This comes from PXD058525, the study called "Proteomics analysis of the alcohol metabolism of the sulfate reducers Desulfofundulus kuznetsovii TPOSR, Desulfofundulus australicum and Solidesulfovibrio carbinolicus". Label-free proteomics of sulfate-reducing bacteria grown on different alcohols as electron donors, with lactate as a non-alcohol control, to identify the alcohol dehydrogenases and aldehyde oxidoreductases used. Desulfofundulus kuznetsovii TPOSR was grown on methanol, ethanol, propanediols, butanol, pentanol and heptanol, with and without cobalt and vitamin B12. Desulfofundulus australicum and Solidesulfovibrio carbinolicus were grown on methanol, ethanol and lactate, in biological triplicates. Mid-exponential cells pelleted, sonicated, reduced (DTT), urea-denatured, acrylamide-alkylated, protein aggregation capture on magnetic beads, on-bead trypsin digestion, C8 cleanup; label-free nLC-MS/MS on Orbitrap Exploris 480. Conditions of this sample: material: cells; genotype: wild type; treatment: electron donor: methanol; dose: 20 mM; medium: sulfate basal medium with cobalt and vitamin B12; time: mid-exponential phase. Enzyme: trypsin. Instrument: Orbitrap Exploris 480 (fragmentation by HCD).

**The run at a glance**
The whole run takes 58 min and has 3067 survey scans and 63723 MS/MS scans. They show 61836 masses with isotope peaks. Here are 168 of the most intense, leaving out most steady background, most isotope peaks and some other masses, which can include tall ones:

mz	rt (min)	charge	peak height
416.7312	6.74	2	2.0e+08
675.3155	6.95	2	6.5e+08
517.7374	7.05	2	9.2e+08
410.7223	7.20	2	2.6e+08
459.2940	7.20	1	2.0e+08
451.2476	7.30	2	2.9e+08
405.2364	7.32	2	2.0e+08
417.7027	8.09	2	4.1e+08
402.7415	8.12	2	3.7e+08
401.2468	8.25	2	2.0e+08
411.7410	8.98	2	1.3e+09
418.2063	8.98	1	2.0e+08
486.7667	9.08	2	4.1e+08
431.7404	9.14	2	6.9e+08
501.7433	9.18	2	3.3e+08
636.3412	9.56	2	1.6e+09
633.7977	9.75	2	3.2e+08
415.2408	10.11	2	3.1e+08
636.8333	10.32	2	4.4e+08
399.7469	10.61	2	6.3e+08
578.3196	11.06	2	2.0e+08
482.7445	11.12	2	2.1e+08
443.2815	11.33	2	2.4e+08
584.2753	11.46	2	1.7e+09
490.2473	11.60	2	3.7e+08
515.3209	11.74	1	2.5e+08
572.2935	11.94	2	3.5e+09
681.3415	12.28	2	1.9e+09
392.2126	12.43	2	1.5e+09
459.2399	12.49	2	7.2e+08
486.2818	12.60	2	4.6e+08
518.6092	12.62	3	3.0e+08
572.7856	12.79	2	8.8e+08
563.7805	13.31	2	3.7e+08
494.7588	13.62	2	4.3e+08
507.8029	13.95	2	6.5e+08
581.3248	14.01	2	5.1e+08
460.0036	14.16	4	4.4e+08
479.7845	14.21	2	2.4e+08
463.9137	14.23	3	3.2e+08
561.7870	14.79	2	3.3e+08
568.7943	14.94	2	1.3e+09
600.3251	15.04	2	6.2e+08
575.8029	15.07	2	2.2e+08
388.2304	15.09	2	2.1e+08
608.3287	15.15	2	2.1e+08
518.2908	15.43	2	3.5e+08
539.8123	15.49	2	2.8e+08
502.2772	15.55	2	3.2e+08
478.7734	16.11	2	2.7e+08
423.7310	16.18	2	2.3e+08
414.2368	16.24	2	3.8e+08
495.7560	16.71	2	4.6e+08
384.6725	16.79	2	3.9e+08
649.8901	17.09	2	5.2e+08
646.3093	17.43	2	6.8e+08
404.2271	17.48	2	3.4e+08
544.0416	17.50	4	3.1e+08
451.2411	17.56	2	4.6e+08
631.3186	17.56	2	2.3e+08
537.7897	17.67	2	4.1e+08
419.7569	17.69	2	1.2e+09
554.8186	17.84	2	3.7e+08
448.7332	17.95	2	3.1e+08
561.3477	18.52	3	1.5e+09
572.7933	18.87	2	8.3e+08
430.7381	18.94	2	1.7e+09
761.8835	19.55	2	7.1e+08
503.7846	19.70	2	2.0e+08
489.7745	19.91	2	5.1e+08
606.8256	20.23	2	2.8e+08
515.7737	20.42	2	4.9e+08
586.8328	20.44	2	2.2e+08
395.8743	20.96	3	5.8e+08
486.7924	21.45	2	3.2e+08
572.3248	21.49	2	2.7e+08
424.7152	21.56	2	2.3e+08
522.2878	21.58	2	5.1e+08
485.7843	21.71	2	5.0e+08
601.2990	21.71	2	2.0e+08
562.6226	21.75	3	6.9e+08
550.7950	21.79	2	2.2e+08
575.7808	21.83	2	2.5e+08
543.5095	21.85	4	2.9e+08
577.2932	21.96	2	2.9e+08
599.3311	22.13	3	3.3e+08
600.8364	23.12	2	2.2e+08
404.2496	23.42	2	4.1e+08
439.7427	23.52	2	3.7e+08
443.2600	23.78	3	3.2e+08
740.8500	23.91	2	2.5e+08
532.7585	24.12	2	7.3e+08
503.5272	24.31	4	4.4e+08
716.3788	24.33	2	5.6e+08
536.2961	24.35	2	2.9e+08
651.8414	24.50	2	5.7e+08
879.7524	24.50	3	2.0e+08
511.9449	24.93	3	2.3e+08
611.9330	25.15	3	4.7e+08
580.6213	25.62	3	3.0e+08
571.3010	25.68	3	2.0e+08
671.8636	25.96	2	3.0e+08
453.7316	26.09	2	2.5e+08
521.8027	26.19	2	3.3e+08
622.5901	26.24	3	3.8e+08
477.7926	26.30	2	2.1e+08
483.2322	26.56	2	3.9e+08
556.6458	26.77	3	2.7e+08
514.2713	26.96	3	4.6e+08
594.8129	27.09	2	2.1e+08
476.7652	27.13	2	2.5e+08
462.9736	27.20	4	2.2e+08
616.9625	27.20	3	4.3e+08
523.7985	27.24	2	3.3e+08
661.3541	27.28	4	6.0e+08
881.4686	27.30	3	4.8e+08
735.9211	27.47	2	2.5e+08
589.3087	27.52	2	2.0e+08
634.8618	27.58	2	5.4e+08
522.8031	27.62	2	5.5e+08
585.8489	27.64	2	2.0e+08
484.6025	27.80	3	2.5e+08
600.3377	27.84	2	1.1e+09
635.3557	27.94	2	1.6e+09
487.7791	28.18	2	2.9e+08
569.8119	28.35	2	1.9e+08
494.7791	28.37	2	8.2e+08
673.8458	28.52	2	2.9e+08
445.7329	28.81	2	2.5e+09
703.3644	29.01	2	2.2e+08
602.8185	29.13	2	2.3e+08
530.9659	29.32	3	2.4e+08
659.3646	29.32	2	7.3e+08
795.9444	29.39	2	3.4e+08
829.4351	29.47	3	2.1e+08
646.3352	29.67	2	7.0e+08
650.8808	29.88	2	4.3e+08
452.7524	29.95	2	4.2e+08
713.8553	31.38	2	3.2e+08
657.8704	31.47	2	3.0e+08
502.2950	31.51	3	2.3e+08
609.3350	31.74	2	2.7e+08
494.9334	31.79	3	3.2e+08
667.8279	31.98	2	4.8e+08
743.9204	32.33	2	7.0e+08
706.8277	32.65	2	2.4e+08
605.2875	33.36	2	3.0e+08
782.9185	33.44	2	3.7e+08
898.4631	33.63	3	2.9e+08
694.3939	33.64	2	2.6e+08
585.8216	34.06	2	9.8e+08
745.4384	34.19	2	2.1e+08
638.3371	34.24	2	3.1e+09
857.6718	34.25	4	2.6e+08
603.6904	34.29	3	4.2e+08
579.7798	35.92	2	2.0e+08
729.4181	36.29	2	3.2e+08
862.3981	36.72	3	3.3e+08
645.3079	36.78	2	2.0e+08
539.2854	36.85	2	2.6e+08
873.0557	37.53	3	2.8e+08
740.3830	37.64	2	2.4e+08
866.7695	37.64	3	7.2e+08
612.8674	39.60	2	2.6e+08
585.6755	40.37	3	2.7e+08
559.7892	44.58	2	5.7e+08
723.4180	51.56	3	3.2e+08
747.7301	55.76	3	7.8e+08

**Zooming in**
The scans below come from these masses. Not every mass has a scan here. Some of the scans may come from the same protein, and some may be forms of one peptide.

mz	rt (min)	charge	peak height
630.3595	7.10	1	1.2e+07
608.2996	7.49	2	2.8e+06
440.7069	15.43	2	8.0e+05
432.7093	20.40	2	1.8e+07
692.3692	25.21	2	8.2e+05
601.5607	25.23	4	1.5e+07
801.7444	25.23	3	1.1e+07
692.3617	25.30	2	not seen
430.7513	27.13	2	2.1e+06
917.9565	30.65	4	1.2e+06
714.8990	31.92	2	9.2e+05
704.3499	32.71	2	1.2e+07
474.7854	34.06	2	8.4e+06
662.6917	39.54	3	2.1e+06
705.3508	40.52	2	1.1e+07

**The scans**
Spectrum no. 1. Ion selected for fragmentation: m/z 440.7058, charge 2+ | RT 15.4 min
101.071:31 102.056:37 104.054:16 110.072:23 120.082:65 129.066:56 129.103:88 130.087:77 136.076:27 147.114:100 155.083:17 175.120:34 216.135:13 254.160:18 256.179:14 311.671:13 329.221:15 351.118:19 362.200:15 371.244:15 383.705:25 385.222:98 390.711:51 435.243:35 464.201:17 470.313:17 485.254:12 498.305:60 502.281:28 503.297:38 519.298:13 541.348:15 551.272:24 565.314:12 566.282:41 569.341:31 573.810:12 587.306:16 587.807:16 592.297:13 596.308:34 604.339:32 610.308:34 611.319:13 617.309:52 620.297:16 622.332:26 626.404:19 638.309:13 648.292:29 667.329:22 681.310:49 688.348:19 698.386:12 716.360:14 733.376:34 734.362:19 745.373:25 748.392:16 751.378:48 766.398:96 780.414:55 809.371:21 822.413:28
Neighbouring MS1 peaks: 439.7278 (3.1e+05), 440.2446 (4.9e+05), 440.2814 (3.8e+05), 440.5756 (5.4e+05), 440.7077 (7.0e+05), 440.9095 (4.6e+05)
Peak assignments: 175.12 is y1, 435.24 is y3, 566.28 is y4, 681.31 is y5, 809.37 is y7, 129.07 is b2, 371.24 is y3-CH4SO, 502.28 is y4-CH4SO, 617.31 is y5-CH4SO, 688.35 is y6-CH4SO, 745.37 is y7-CH4SO, 101.07 is a2, 104.05 is Imm-M
Top hit: AGADMLM[+15.9949]R (0.85)
Protein: dTDP-glucose 4,6-dehydratase (rfbB, A0A4P6HLP5, Solidesulfovibrio carbinolicus)

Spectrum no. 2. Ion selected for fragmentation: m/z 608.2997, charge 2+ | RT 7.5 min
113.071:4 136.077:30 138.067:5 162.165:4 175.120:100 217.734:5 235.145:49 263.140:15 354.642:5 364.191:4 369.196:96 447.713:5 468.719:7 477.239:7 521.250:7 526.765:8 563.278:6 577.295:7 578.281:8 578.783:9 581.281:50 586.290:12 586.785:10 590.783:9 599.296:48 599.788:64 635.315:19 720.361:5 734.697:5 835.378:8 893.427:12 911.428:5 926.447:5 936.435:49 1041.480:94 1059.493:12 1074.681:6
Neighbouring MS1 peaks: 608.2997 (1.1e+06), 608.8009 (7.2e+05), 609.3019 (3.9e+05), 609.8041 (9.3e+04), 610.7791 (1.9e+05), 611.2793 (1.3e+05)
Peak assignments: 175.12 is y1, 581.28 is y5, 369.20 is y6++, 477.24 is y8++, 526.77 is y9++, 263.14 is b2, 364.19 is b3, 635.32 is b5, 926.45 is b8, 1041.48 is b9, 521.25 is b9++, 563.28 is y5-H2O, 720.36 is y6-NH3, 835.38 is y7-NH3, 936.44 is y8-NH3, 468.72 is y8-NH3++, 235.15 is a2, 599.30 is parent-H2O++, 599.79 is parent-NH3++, 136.08 is Imm-Y
Top hit: YVTDRPGHDR (0.95)
Protein: dTDP-glucose 4,6-dehydratase (rfbB, A0A4P6HLP5, Solidesulfovibrio carbinolicus)

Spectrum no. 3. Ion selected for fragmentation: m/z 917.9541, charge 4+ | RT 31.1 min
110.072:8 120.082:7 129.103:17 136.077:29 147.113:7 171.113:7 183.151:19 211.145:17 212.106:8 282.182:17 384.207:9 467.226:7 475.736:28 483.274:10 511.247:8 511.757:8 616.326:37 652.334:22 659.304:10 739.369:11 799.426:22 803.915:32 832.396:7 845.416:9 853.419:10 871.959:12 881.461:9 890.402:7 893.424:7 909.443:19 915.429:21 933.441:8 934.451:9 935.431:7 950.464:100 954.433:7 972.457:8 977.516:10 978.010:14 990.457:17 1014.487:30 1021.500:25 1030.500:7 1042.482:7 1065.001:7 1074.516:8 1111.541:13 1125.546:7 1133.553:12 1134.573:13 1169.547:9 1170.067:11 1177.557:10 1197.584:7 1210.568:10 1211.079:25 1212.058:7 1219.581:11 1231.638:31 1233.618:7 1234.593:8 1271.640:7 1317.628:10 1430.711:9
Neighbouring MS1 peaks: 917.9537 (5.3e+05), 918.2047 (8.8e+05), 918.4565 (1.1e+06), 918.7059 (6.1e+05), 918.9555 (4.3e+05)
Peak assignments: 147.11 is y1, 652.33 is y6, 739.37 is y7, 853.42 is y8, 950.46 is y9, 475.74 is y9++, 1021.50 is y10, 511.25 is y10++, 1134.57 is y11, 1231.64 is y12, 616.33 is y12++, 384.21 is b3, 483.27 is b4, 915.43 is b8, 1014.49 is b9, 1177.56 is b10, 1234.59 is b11, 1133.55 is b21++, 1219.58 is b23++, 129.10 is y1-H2O, 933.44 is y9-NH3, 467.23 is y9-NH3++, 1317.63 is b12-H2O, 659.30 is b12-H2O++, 1430.71 is b13-H2O, 1210.57 is b23-H2O++, 1211.08 is b23-NH3++, 171.11 is internal LG, 183.15 is internal PL-CO, 211.15 is internal PL, 212.11 is internal PN, 282.18 is internal PLA, 110.07 is Imm-H, 120.08 is Imm-F, 136.08 is Imm-Y
Top hit: FVHVSTDEVYGTLGPDGKFSEATPLAPNSPYSASK (0.90)
Protein: dTDP-glucose 4,6-dehydratase (rfbB, A0A4P6HLP5, Solidesulfovibrio carbinolicus)

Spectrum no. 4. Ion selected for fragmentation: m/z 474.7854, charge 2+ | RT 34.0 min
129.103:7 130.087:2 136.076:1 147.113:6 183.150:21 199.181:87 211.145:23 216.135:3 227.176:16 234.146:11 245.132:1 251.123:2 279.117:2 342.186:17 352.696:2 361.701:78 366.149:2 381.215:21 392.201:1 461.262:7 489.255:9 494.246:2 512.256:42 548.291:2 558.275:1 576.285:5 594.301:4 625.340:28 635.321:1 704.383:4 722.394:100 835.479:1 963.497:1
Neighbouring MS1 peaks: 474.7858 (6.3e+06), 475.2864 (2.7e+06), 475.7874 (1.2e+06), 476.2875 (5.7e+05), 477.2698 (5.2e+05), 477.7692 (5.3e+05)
Peak assignments: 147.11 is y1, 234.15 is y2, 381.22 is y3, 512.26 is y4, 625.34 is y5, 722.39 is y6, 361.70 is y6++, 835.48 is y7, 227.18 is b2, 129.10 is y1-H2O, 130.09 is y1-NH3, 216.14 is y2-H2O, 494.25 is y4-H2O, 704.38 is y6-H2O, 352.70 is y6-H2O++, 199.18 is a2, 183.15 is internal IP-CO, 211.15 is internal IP, 245.13 is internal LM, 251.12 is internal MF-CO, 279.12 is internal MF, 342.19 is internal PLM, 366.15 is internal MFS, 392.20 is internal LMF, 489.26 is internal PLMF, 576.29 is internal PLMFS
Top hit: LIPLMFSK (0.99)
Protein: dTDP-glucose 4,6-dehydratase (rfbB, A0A4P6HLP5, Solidesulfovibrio carbinolicus)

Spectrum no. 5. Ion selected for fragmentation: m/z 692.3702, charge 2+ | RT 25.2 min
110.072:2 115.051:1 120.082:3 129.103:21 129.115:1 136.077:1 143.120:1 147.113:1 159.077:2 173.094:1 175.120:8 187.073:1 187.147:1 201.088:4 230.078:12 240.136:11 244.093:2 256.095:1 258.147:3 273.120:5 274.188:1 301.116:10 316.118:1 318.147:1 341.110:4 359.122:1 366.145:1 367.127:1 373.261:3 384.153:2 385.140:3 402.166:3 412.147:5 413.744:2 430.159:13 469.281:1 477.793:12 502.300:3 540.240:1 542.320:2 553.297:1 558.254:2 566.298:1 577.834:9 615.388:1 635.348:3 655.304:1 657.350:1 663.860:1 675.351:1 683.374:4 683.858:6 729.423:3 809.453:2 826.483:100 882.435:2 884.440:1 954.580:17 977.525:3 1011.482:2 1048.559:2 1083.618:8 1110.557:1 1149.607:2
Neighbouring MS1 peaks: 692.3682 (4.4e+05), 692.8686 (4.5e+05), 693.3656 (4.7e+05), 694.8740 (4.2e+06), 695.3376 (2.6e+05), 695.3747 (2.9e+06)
Peak assignments: 175.12 is y1, 274.19 is y2, 373.26 is y3, 502.30 is y4, 615.39 is y5, 729.42 is y6, 826.48 is y7, 413.74 is y7++, 954.58 is y8, 477.79 is y8++, 1083.62 is y9, 542.32 is y9++, 577.83 is y10++, 635.35 is y11++, 663.86 is y12++, 115.05 is b2, 230.08 is b3, 301.12 is b4, 430.16 is b5, 558.25 is b6, 655.30 is b7, 882.44 is b9, 1011.48 is b10, 1110.56 is b11, 809.45 is y7-NH3, 469.28 is y8-NH3++, 412.15 is b5-H2O, 540.24 is b6-H2O, 273.12 is a4, 402.17 is a5, 683.37 is parent-H2O++, 683.86 is parent-NH3++, 159.08 is internal DA-CO, 173.09 is internal AE-CO, 187.07 is internal DA, 201.09 is internal AE, 240.14 is internal EK-H2O, 244.09 is internal GDA, 258.15 is internal EK, 316.12 is internal DAE, 129.12 is Imm-R
Top hit: GGDAEKPNIEVVR (0.99)
Protein: dTDP-glucose 4,6-dehydratase (rfbB, A0A4P6HLP5, Solidesulfovibrio carbinolicus)

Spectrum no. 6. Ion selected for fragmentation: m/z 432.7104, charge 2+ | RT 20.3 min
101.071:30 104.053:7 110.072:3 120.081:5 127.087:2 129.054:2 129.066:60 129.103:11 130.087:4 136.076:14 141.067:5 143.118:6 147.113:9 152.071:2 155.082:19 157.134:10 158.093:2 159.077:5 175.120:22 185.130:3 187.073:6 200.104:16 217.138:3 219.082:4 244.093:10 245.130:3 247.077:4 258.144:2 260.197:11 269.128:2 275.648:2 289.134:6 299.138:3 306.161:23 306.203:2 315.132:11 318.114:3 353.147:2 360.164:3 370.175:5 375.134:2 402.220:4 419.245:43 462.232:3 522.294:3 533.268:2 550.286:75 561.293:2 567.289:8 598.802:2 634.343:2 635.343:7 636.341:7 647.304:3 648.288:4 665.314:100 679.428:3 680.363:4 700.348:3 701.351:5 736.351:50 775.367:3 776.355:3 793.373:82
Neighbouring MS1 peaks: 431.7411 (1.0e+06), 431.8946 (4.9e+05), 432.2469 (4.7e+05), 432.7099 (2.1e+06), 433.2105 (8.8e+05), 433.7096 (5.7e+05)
Compared with scan 1, the neutral mass is about 15.99 Da lighter. Recurring here: scan 1's b2 and y1. Moved by the same mass: scan 1's y3 to 419.25, y4 to 550.29, y5 to 665.31, y7 to 793.37.
Peak assignments: 175.12 is y1, 306.16 is y2, 419.25 is y3, 550.29 is y4, 275.65 is y4++, 665.31 is y5, 736.35 is y6, 793.37 is y7, 129.07 is b2, 200.10 is b3, 315.13 is b4, 158.09 is y1-NH3, 289.13 is y2-NH3, 402.22 is y3-NH3, 647.30 is y5-H2O, 648.29 is y5-NH3, 360.16 is y6-NH3++, 775.37 is y7-H2O, 101.07 is a2, 159.08 is internal AD-CO, 187.07 is internal AD, 219.08 is internal DM-CO, 244.09 is internal GAD, 247.08 is internal DM, 318.11 is internal ADM, 375.13 is internal GADM, 104.05 is Imm-M
Top hit: AGADMLMR (0.99)
Protein: dTDP-glucose 4,6-dehydratase (rfbB, A0A4P6HLP5, Solidesulfovibrio carbinolicus)

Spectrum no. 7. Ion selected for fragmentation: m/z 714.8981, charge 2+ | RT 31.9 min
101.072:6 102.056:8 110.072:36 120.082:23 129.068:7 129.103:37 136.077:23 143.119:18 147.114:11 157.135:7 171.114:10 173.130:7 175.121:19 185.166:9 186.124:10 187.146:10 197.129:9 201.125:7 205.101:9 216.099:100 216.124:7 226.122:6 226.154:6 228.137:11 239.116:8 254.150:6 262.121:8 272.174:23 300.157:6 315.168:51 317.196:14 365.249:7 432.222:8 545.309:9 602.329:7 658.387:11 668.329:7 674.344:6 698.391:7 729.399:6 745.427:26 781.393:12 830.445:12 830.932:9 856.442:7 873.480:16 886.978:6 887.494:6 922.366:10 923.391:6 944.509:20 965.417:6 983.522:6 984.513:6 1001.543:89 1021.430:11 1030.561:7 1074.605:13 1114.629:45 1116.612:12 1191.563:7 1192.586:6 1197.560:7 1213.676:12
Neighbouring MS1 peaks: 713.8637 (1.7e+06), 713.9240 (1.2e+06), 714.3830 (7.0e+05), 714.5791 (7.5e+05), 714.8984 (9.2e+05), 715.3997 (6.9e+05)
Peak assignments: 175.12 is y1, 317.20 is y3, 432.22 is y4, 545.31 is y5, 658.39 is y6, 745.43 is y7, 873.48 is y8, 944.51 is y9, 1001.54 is y10, 1114.63 is y11, 1213.68 is y12, 216.10 is b2, 315.17 is b3, 856.44 is y8-NH3, 983.52 is y10-H2O, 984.51 is y10-NH3, 129.07 is internal GA, 143.12 is internal LG-CO, 171.11 is internal LG, 173.13 is internal SL-CO, 201.13 is internal SL, 300.16 is internal LDA, 101.07 is Imm-Q
Top hit: TNVLGAQSLLDAAR (0.99)
Protein: dTDP-glucose 4,6-dehydratase (rfbB, A0A4P6HLP5, Solidesulfovibrio carbinolicus)

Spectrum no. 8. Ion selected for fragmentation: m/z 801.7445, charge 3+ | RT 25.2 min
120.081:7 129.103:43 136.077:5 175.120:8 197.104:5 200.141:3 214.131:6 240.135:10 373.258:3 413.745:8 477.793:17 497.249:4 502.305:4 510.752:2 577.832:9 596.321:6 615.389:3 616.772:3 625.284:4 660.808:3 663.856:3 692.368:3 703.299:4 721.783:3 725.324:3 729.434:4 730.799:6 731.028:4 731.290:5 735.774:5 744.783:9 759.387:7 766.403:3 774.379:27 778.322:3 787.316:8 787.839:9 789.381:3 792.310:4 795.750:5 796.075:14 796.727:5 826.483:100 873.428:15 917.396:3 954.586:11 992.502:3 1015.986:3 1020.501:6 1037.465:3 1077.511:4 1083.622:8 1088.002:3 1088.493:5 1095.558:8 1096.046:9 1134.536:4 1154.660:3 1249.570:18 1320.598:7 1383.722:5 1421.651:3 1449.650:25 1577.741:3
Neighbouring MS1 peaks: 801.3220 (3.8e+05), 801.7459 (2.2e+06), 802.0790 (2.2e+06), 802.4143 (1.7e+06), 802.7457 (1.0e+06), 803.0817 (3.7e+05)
Against scan 5, this peptide measures about 1019.49 Da heavier. The two peak together, so the shorter may have broken off the longer in the ion source. The peaks in common include that scan's y6, y7, y7++, y8, y8++, y9, y10++ and y12++. Moved by the same mass: that scan's b2 to 1134.54 (b11 here), b3 to 1249.57 (b12 here), b4 to 1320.60 (b13 here), b5 to 1449.65 (b14 here), b6 to 1577.74 (b15 here).
Peak assignments: 175.12 is y1, 373.26 is y3, 502.31 is y4, 615.39 is y5, 729.43 is y6, 826.48 is y7, 413.75 is y7++, 954.59 is y8, 477.79 is y8++, 1083.62 is y9, 1154.66 is y10, 577.83 is y10++, 663.86 is y12++, 1383.72 is y13, 692.37 is y13++, 1095.56 is y20++, 214.13 is b2, 497.25 is b5, 596.32 is b6, 759.39 is b7, 873.43 is b8, 1020.50 is b9, 510.75 is b9++, 1077.51 is b10, 1134.54 is b11, 1249.57 is b12, 625.28 is b12++, 1320.60 is b13, 660.81 is b13++, 1449.65 is b14, 725.32 is b14++, 1577.74 is b15, 789.38 is b15++, 1015.99 is b19++, 197.10 is b2-NH3, 616.77 is b12-NH3++, 992.50 is a9, 1421.65 is a14, 795.75 is parent-H2O+++, 796.08 is parent-NH3+++, 120.08 is Imm-F, 136.08 is Imm-Y
Top hit: GRPGEVYNFGGDAEKPNIEVVR (0.99)
Protein: dTDP-glucose 4,6-dehydratase (rfbB, A0A4P6HLP5, Solidesulfovibrio carbinolicus)

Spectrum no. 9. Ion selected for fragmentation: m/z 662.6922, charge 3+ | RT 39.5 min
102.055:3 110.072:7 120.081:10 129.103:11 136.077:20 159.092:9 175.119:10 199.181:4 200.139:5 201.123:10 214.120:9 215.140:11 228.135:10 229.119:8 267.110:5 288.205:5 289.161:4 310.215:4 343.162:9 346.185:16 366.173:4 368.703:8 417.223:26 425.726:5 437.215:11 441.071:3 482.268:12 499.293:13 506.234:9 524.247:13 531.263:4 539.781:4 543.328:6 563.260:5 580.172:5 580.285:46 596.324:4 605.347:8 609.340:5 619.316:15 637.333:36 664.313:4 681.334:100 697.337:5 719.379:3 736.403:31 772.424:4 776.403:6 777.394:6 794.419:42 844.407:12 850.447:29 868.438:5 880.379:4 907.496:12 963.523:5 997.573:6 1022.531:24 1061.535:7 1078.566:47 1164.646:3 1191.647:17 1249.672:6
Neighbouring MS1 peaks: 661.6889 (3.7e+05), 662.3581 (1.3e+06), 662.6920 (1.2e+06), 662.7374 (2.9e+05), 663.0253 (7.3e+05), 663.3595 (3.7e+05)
Peak assignments: 175.12 is y1, 289.16 is y2, 346.19 is y3, 417.22 is y4, 580.29 is y5, 681.33 is y6, 794.42 is y7, 907.50 is y8, 1022.53 is y9, 1249.67 is y11, 267.11 is b2, 437.22 is b4, 524.25 is b5, 637.33 is b6, 736.40 is b7, 368.70 is b7++, 850.45 is b8, 425.73 is b8++, 963.52 is b9, 482.27 is b9++, 1078.57 is b10, 539.78 is b10++, 1191.65 is b11, 596.32 is b11++, 563.26 is y5-NH3, 664.31 is y6-NH3, 776.40 is y7-H2O, 777.39 is y7-NH3, 506.23 is b5-H2O, 619.32 is b6-H2O, 1061.54 is b10-NH3, 531.26 is b10-NH3++, 609.34 is a6, 200.14 is internal NL-CO, 201.12 is internal IS, 214.12 is internal VN, 215.14 is internal LT, 228.14 is internal NL, 229.12 is internal LD, 343.16 is internal NLD, 102.06 is Imm-E, 110.07 is Imm-H, 136.08 is Imm-Y
Top hit: HEGISIVNLDLLTYAGNR as its M+1 isotope (0.99)
Protein: dTDP-glucose 4,6-dehydratase (rfbB, A0A4P6HLP5, Solidesulfovibrio carbinolicus)

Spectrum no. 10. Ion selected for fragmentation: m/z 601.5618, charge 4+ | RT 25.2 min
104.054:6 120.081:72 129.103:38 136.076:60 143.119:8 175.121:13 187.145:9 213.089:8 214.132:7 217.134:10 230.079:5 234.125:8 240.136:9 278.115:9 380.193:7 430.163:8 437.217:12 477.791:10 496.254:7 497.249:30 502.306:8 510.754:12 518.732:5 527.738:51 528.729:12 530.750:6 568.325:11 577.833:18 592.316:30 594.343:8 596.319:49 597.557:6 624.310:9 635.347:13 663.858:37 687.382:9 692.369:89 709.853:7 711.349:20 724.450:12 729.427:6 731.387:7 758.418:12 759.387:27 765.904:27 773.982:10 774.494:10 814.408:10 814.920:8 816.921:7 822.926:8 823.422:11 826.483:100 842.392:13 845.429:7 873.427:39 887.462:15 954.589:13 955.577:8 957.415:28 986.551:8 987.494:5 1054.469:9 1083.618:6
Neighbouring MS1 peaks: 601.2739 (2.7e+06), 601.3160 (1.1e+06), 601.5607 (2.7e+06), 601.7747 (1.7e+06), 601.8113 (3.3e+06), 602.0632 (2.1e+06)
Same neutral mass as scan 8, in a different charge state and at about the same time. Shared peaks include scan 8's y4, y6, y7, y8++, y9, y10++, y12++ and y13++.
Peak assignments: 175.12 is y1, 502.31 is y4, 729.43 is y6, 826.48 is y7, 477.79 is y8++, 1083.62 is y9, 577.83 is y10++, 635.35 is y11++, 663.86 is y12++, 692.37 is y13++, 765.90 is y14++, 822.93 is y15++, 214.13 is b2, 497.25 is b5, 596.32 is b6, 759.39 is b7, 380.19 is b7++, 873.43 is b8, 437.22 is b8++, 510.75 is b9++, 814.41 is y15-NH3++, 530.75 is b10-NH3++, 568.33 is a6, 731.39 is a7, 845.43 is a8, 230.08 is internal GGD, 278.12 is internal YN, 120.08 is Imm-F, 136.08 is Imm-Y, 823.42 is y15++ isotope
Top hit: GRPGEVYNFGGDAEKPNIEVVR (0.99)
Protein: dTDP-glucose 4,6-dehydratase (rfbB, A0A4P6HLP5, Solidesulfovibrio carbinolicus)
Further peaks fit a co-eluting peptide: FPDMSQAYSR [z=2] - 496.25 is y4, 624.31 is y5, 711.35 is y6, 842.39 is y7, 957.42 is y8, 1054.47 is y9

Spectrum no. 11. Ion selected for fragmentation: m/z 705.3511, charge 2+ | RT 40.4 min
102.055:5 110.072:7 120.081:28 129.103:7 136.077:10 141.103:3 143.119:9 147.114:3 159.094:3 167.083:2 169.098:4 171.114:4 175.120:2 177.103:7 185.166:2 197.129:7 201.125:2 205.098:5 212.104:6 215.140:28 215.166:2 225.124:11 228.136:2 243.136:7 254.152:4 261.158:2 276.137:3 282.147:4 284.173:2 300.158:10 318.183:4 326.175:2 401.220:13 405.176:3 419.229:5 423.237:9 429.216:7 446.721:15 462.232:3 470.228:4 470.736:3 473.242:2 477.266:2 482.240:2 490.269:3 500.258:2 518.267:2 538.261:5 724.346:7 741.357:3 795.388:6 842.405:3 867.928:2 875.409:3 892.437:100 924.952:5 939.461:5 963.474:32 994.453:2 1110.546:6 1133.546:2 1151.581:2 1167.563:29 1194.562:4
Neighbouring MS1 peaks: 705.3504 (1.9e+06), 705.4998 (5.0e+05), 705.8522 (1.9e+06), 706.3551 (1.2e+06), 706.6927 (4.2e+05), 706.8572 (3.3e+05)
Peak assignments: 175.12 is y1, 423.24 is y3, 538.26 is y4, 724.35 is y5, 795.39 is y6, 892.44 is y7, 446.72 is y7++, 963.47 is y8, 482.24 is y8++, 1110.55 is y9, 1167.56 is y10, 243.14 is b2, 300.16 is b3, 518.27 is b5, 875.41 is y7-NH3, 473.24 is y8-H2O++, 225.12 is b2-H2O, 282.15 is b3-H2O, 429.22 is b4-H2O, 500.26 is b5-H2O, 102.06 is a1, 215.14 is a2, 490.27 is a5, 141.10 is internal AP-CO, 143.12 is internal LG-CO, 169.10 is internal AP, 171.11 is internal LG, 177.10 is internal GF-CO, 205.10 is internal GF, 276.14 is internal GFA, 318.18 is internal LGF, 120.08 is Imm-F, 159.09 is Imm-W
Top hit: ELGFAPAWDFTR (0.99)
Protein: dTDP-glucose 4,6-dehydratase (rfbB, A0A4P6HLP5, Solidesulfovibrio carbinolicus)

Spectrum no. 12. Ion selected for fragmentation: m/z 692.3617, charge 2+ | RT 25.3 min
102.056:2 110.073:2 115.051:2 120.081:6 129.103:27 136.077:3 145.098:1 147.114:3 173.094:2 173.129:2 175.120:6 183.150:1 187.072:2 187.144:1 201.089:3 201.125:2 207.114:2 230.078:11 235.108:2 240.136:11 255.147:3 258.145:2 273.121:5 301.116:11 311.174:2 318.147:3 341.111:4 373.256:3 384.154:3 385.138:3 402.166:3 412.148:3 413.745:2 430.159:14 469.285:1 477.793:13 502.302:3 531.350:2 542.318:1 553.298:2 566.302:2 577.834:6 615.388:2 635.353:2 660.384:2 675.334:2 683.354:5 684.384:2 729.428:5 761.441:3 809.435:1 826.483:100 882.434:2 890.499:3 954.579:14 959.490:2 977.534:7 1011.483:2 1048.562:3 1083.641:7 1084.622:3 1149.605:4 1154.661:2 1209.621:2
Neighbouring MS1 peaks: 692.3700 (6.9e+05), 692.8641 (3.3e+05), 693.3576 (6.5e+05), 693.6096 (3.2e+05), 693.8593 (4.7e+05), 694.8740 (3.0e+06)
Same precursor as scan 5 and at about the same time. Shared peaks include that scan's y6, y7, y7++, y8, y8++, y9++, y10++ and y11++.
Peak assignments: 175.12 is y1, 373.26 is y3, 502.30 is y4, 615.39 is y5, 729.43 is y6, 826.48 is y7, 413.75 is y7++, 954.58 is y8, 477.79 is y8++, 542.32 is y9++, 1154.66 is y10, 577.83 is y10++, 635.35 is y11++, 115.05 is b2, 230.08 is b3, 301.12 is b4, 430.16 is b5, 882.43 is b9, 1011.48 is b10, 1209.62 is b12, 469.29 is y8-NH3++, 412.15 is b5-H2O, 273.12 is a4, 402.17 is a5, 173.09 is internal AE-CO, 187.07 is internal DA, 201.09 is internal AE, 240.14 is internal EK-H2O, 258.15 is internal EK, 553.30 is internal PNIEV, 102.06 is Imm-E
Top hit: GGDAEKPNIEVVR (0.90)
Protein: dTDP-glucose 4,6-dehydratase (rfbB, A0A4P6HLP5, Solidesulfovibrio carbinolicus)

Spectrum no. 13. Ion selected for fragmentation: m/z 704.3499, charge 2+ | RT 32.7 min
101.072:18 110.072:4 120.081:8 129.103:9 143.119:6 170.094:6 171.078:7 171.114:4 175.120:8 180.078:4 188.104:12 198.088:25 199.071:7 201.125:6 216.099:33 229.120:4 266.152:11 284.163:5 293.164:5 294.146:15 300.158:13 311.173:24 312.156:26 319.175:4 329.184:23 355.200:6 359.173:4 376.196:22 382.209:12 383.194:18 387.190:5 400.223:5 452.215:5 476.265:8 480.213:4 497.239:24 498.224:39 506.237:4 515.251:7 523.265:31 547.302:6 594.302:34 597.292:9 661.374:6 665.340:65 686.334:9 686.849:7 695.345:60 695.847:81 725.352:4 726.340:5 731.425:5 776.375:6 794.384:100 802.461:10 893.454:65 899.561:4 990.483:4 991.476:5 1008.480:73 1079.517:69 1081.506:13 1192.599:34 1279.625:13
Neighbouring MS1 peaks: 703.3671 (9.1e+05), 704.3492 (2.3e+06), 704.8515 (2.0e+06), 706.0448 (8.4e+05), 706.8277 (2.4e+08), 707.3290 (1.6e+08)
Peak assignments: 175.12 is y1, 319.18 is y3, 376.20 is y4, 523.27 is y5, 594.30 is y6, 665.34 is y7, 794.38 is y8, 893.45 is y9, 1008.48 is y10, 1079.52 is y11, 1192.60 is y12, 1279.63 is y13, 216.10 is b2, 329.18 is b3, 400.22 is b4, 515.25 is b5, 359.17 is y4-NH3, 506.24 is y5-NH3, 776.38 is y8-H2O, 198.09 is b2-H2O, 199.07 is b2-NH3, 311.17 is b3-H2O, 312.16 is b3-NH3, 382.21 is b4-H2O, 383.19 is b4-NH3, 497.24 is b5-H2O, 498.22 is b5-NH3, 597.29 is b6-NH3, 725.35 is b7-H2O, 726.34 is b7-NH3, 101.07 is a1, 188.10 is a2, 695.35 is parent-H2O++, 201.13 is internal SL, 229.12 is internal VE, 300.16 is internal LAD, 387.19 is internal SLAD, 120.08 is Imm-F, 695.85 is parent-H2O++ isotope
Top hit: QSLADVEAAFGGSR (0.99)
Protein: dTDP-glucose 4,6-dehydratase (rfbB, A0A4P6HLP5, Solidesulfovibrio carbinolicus)

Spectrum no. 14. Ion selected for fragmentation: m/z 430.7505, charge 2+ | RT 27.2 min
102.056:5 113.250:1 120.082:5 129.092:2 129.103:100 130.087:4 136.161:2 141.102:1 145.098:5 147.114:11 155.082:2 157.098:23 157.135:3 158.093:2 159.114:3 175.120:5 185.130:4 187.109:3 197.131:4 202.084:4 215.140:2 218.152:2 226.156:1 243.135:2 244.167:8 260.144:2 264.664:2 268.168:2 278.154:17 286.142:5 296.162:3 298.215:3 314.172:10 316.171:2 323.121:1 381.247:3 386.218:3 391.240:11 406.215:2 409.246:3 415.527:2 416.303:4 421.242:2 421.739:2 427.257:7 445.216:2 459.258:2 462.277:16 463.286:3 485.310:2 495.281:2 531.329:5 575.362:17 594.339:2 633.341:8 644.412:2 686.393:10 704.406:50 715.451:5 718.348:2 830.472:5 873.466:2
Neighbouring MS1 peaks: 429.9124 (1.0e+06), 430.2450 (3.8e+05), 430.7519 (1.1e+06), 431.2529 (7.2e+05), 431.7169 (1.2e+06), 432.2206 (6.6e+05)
Peak assignments: 147.11 is y1, 278.15 is y2, 391.24 is y3, 462.28 is y4, 575.36 is y5, 704.41 is y6, 157.10 is b2, 286.14 is b3, 130.09 is y1-NH3, 260.14 is y2-H2O, 686.39 is y6-H2O, 129.10 is a2, 157.14 is internal LA-CO, 185.13 is internal LA, 215.14 is internal EL-CO, 243.14 is internal EL, 296.16 is internal ELA-H2O, 298.22 is internal LAL, 314.17 is internal ELA, 316.17 is internal ALM, 427.26 is internal ELAL, 102.06 is Imm-E
Top hit: GVELALMK (0.99)
Protein: dTDP-glucose 4,6-dehydratase (rfbB, A0A4P6HLP5, Solidesulfovibrio carbinolicus)

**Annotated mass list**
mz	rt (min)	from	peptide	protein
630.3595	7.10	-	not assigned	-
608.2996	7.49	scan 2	YVTDRPGHDR	rfbB
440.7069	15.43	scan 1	AGADMLM[+15.9949]R	rfbB
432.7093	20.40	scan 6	AGADMLMR	rfbB
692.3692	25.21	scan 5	GGDAEKPNIEVVR	rfbB
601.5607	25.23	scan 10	GRPGEVYNFGGDAEKPNIEVVR	rfbB
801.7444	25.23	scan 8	GRPGEVYNFGGDAEKPNIEVVR	rfbB
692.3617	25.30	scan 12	GGDAEKPNIEVVR	rfbB
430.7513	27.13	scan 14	GVELALMK	rfbB
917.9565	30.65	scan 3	FVHVSTDEVYGTLGPDGKFSEATPLAPNSPYSASK	rfbB
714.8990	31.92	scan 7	TNVLGAQSLLDAAR	rfbB
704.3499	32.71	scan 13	QSLADVEAAFGGSR	rfbB
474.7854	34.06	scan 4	LIPLMFSK	rfbB
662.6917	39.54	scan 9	HEGISIVNLDLLTYAGNR as its M+1 isotope	rfbB
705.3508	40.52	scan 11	ELGFAPAWDFTR	rfbB

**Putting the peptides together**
- Scans 1, 2, 3, 4, 5, 6, 7, 8, 9, 10, 11, 12, 13 and 14: 11 peptides of dTDP-glucose 4,6-dehydratase (rfbB, A0A4P6HLP5, Solidesulfovibrio carbinolicus). These scans cover residues 24-55, 103-116, 123-165, 193-200, 228-257, 272-281 and 293-304 of its 340 residues.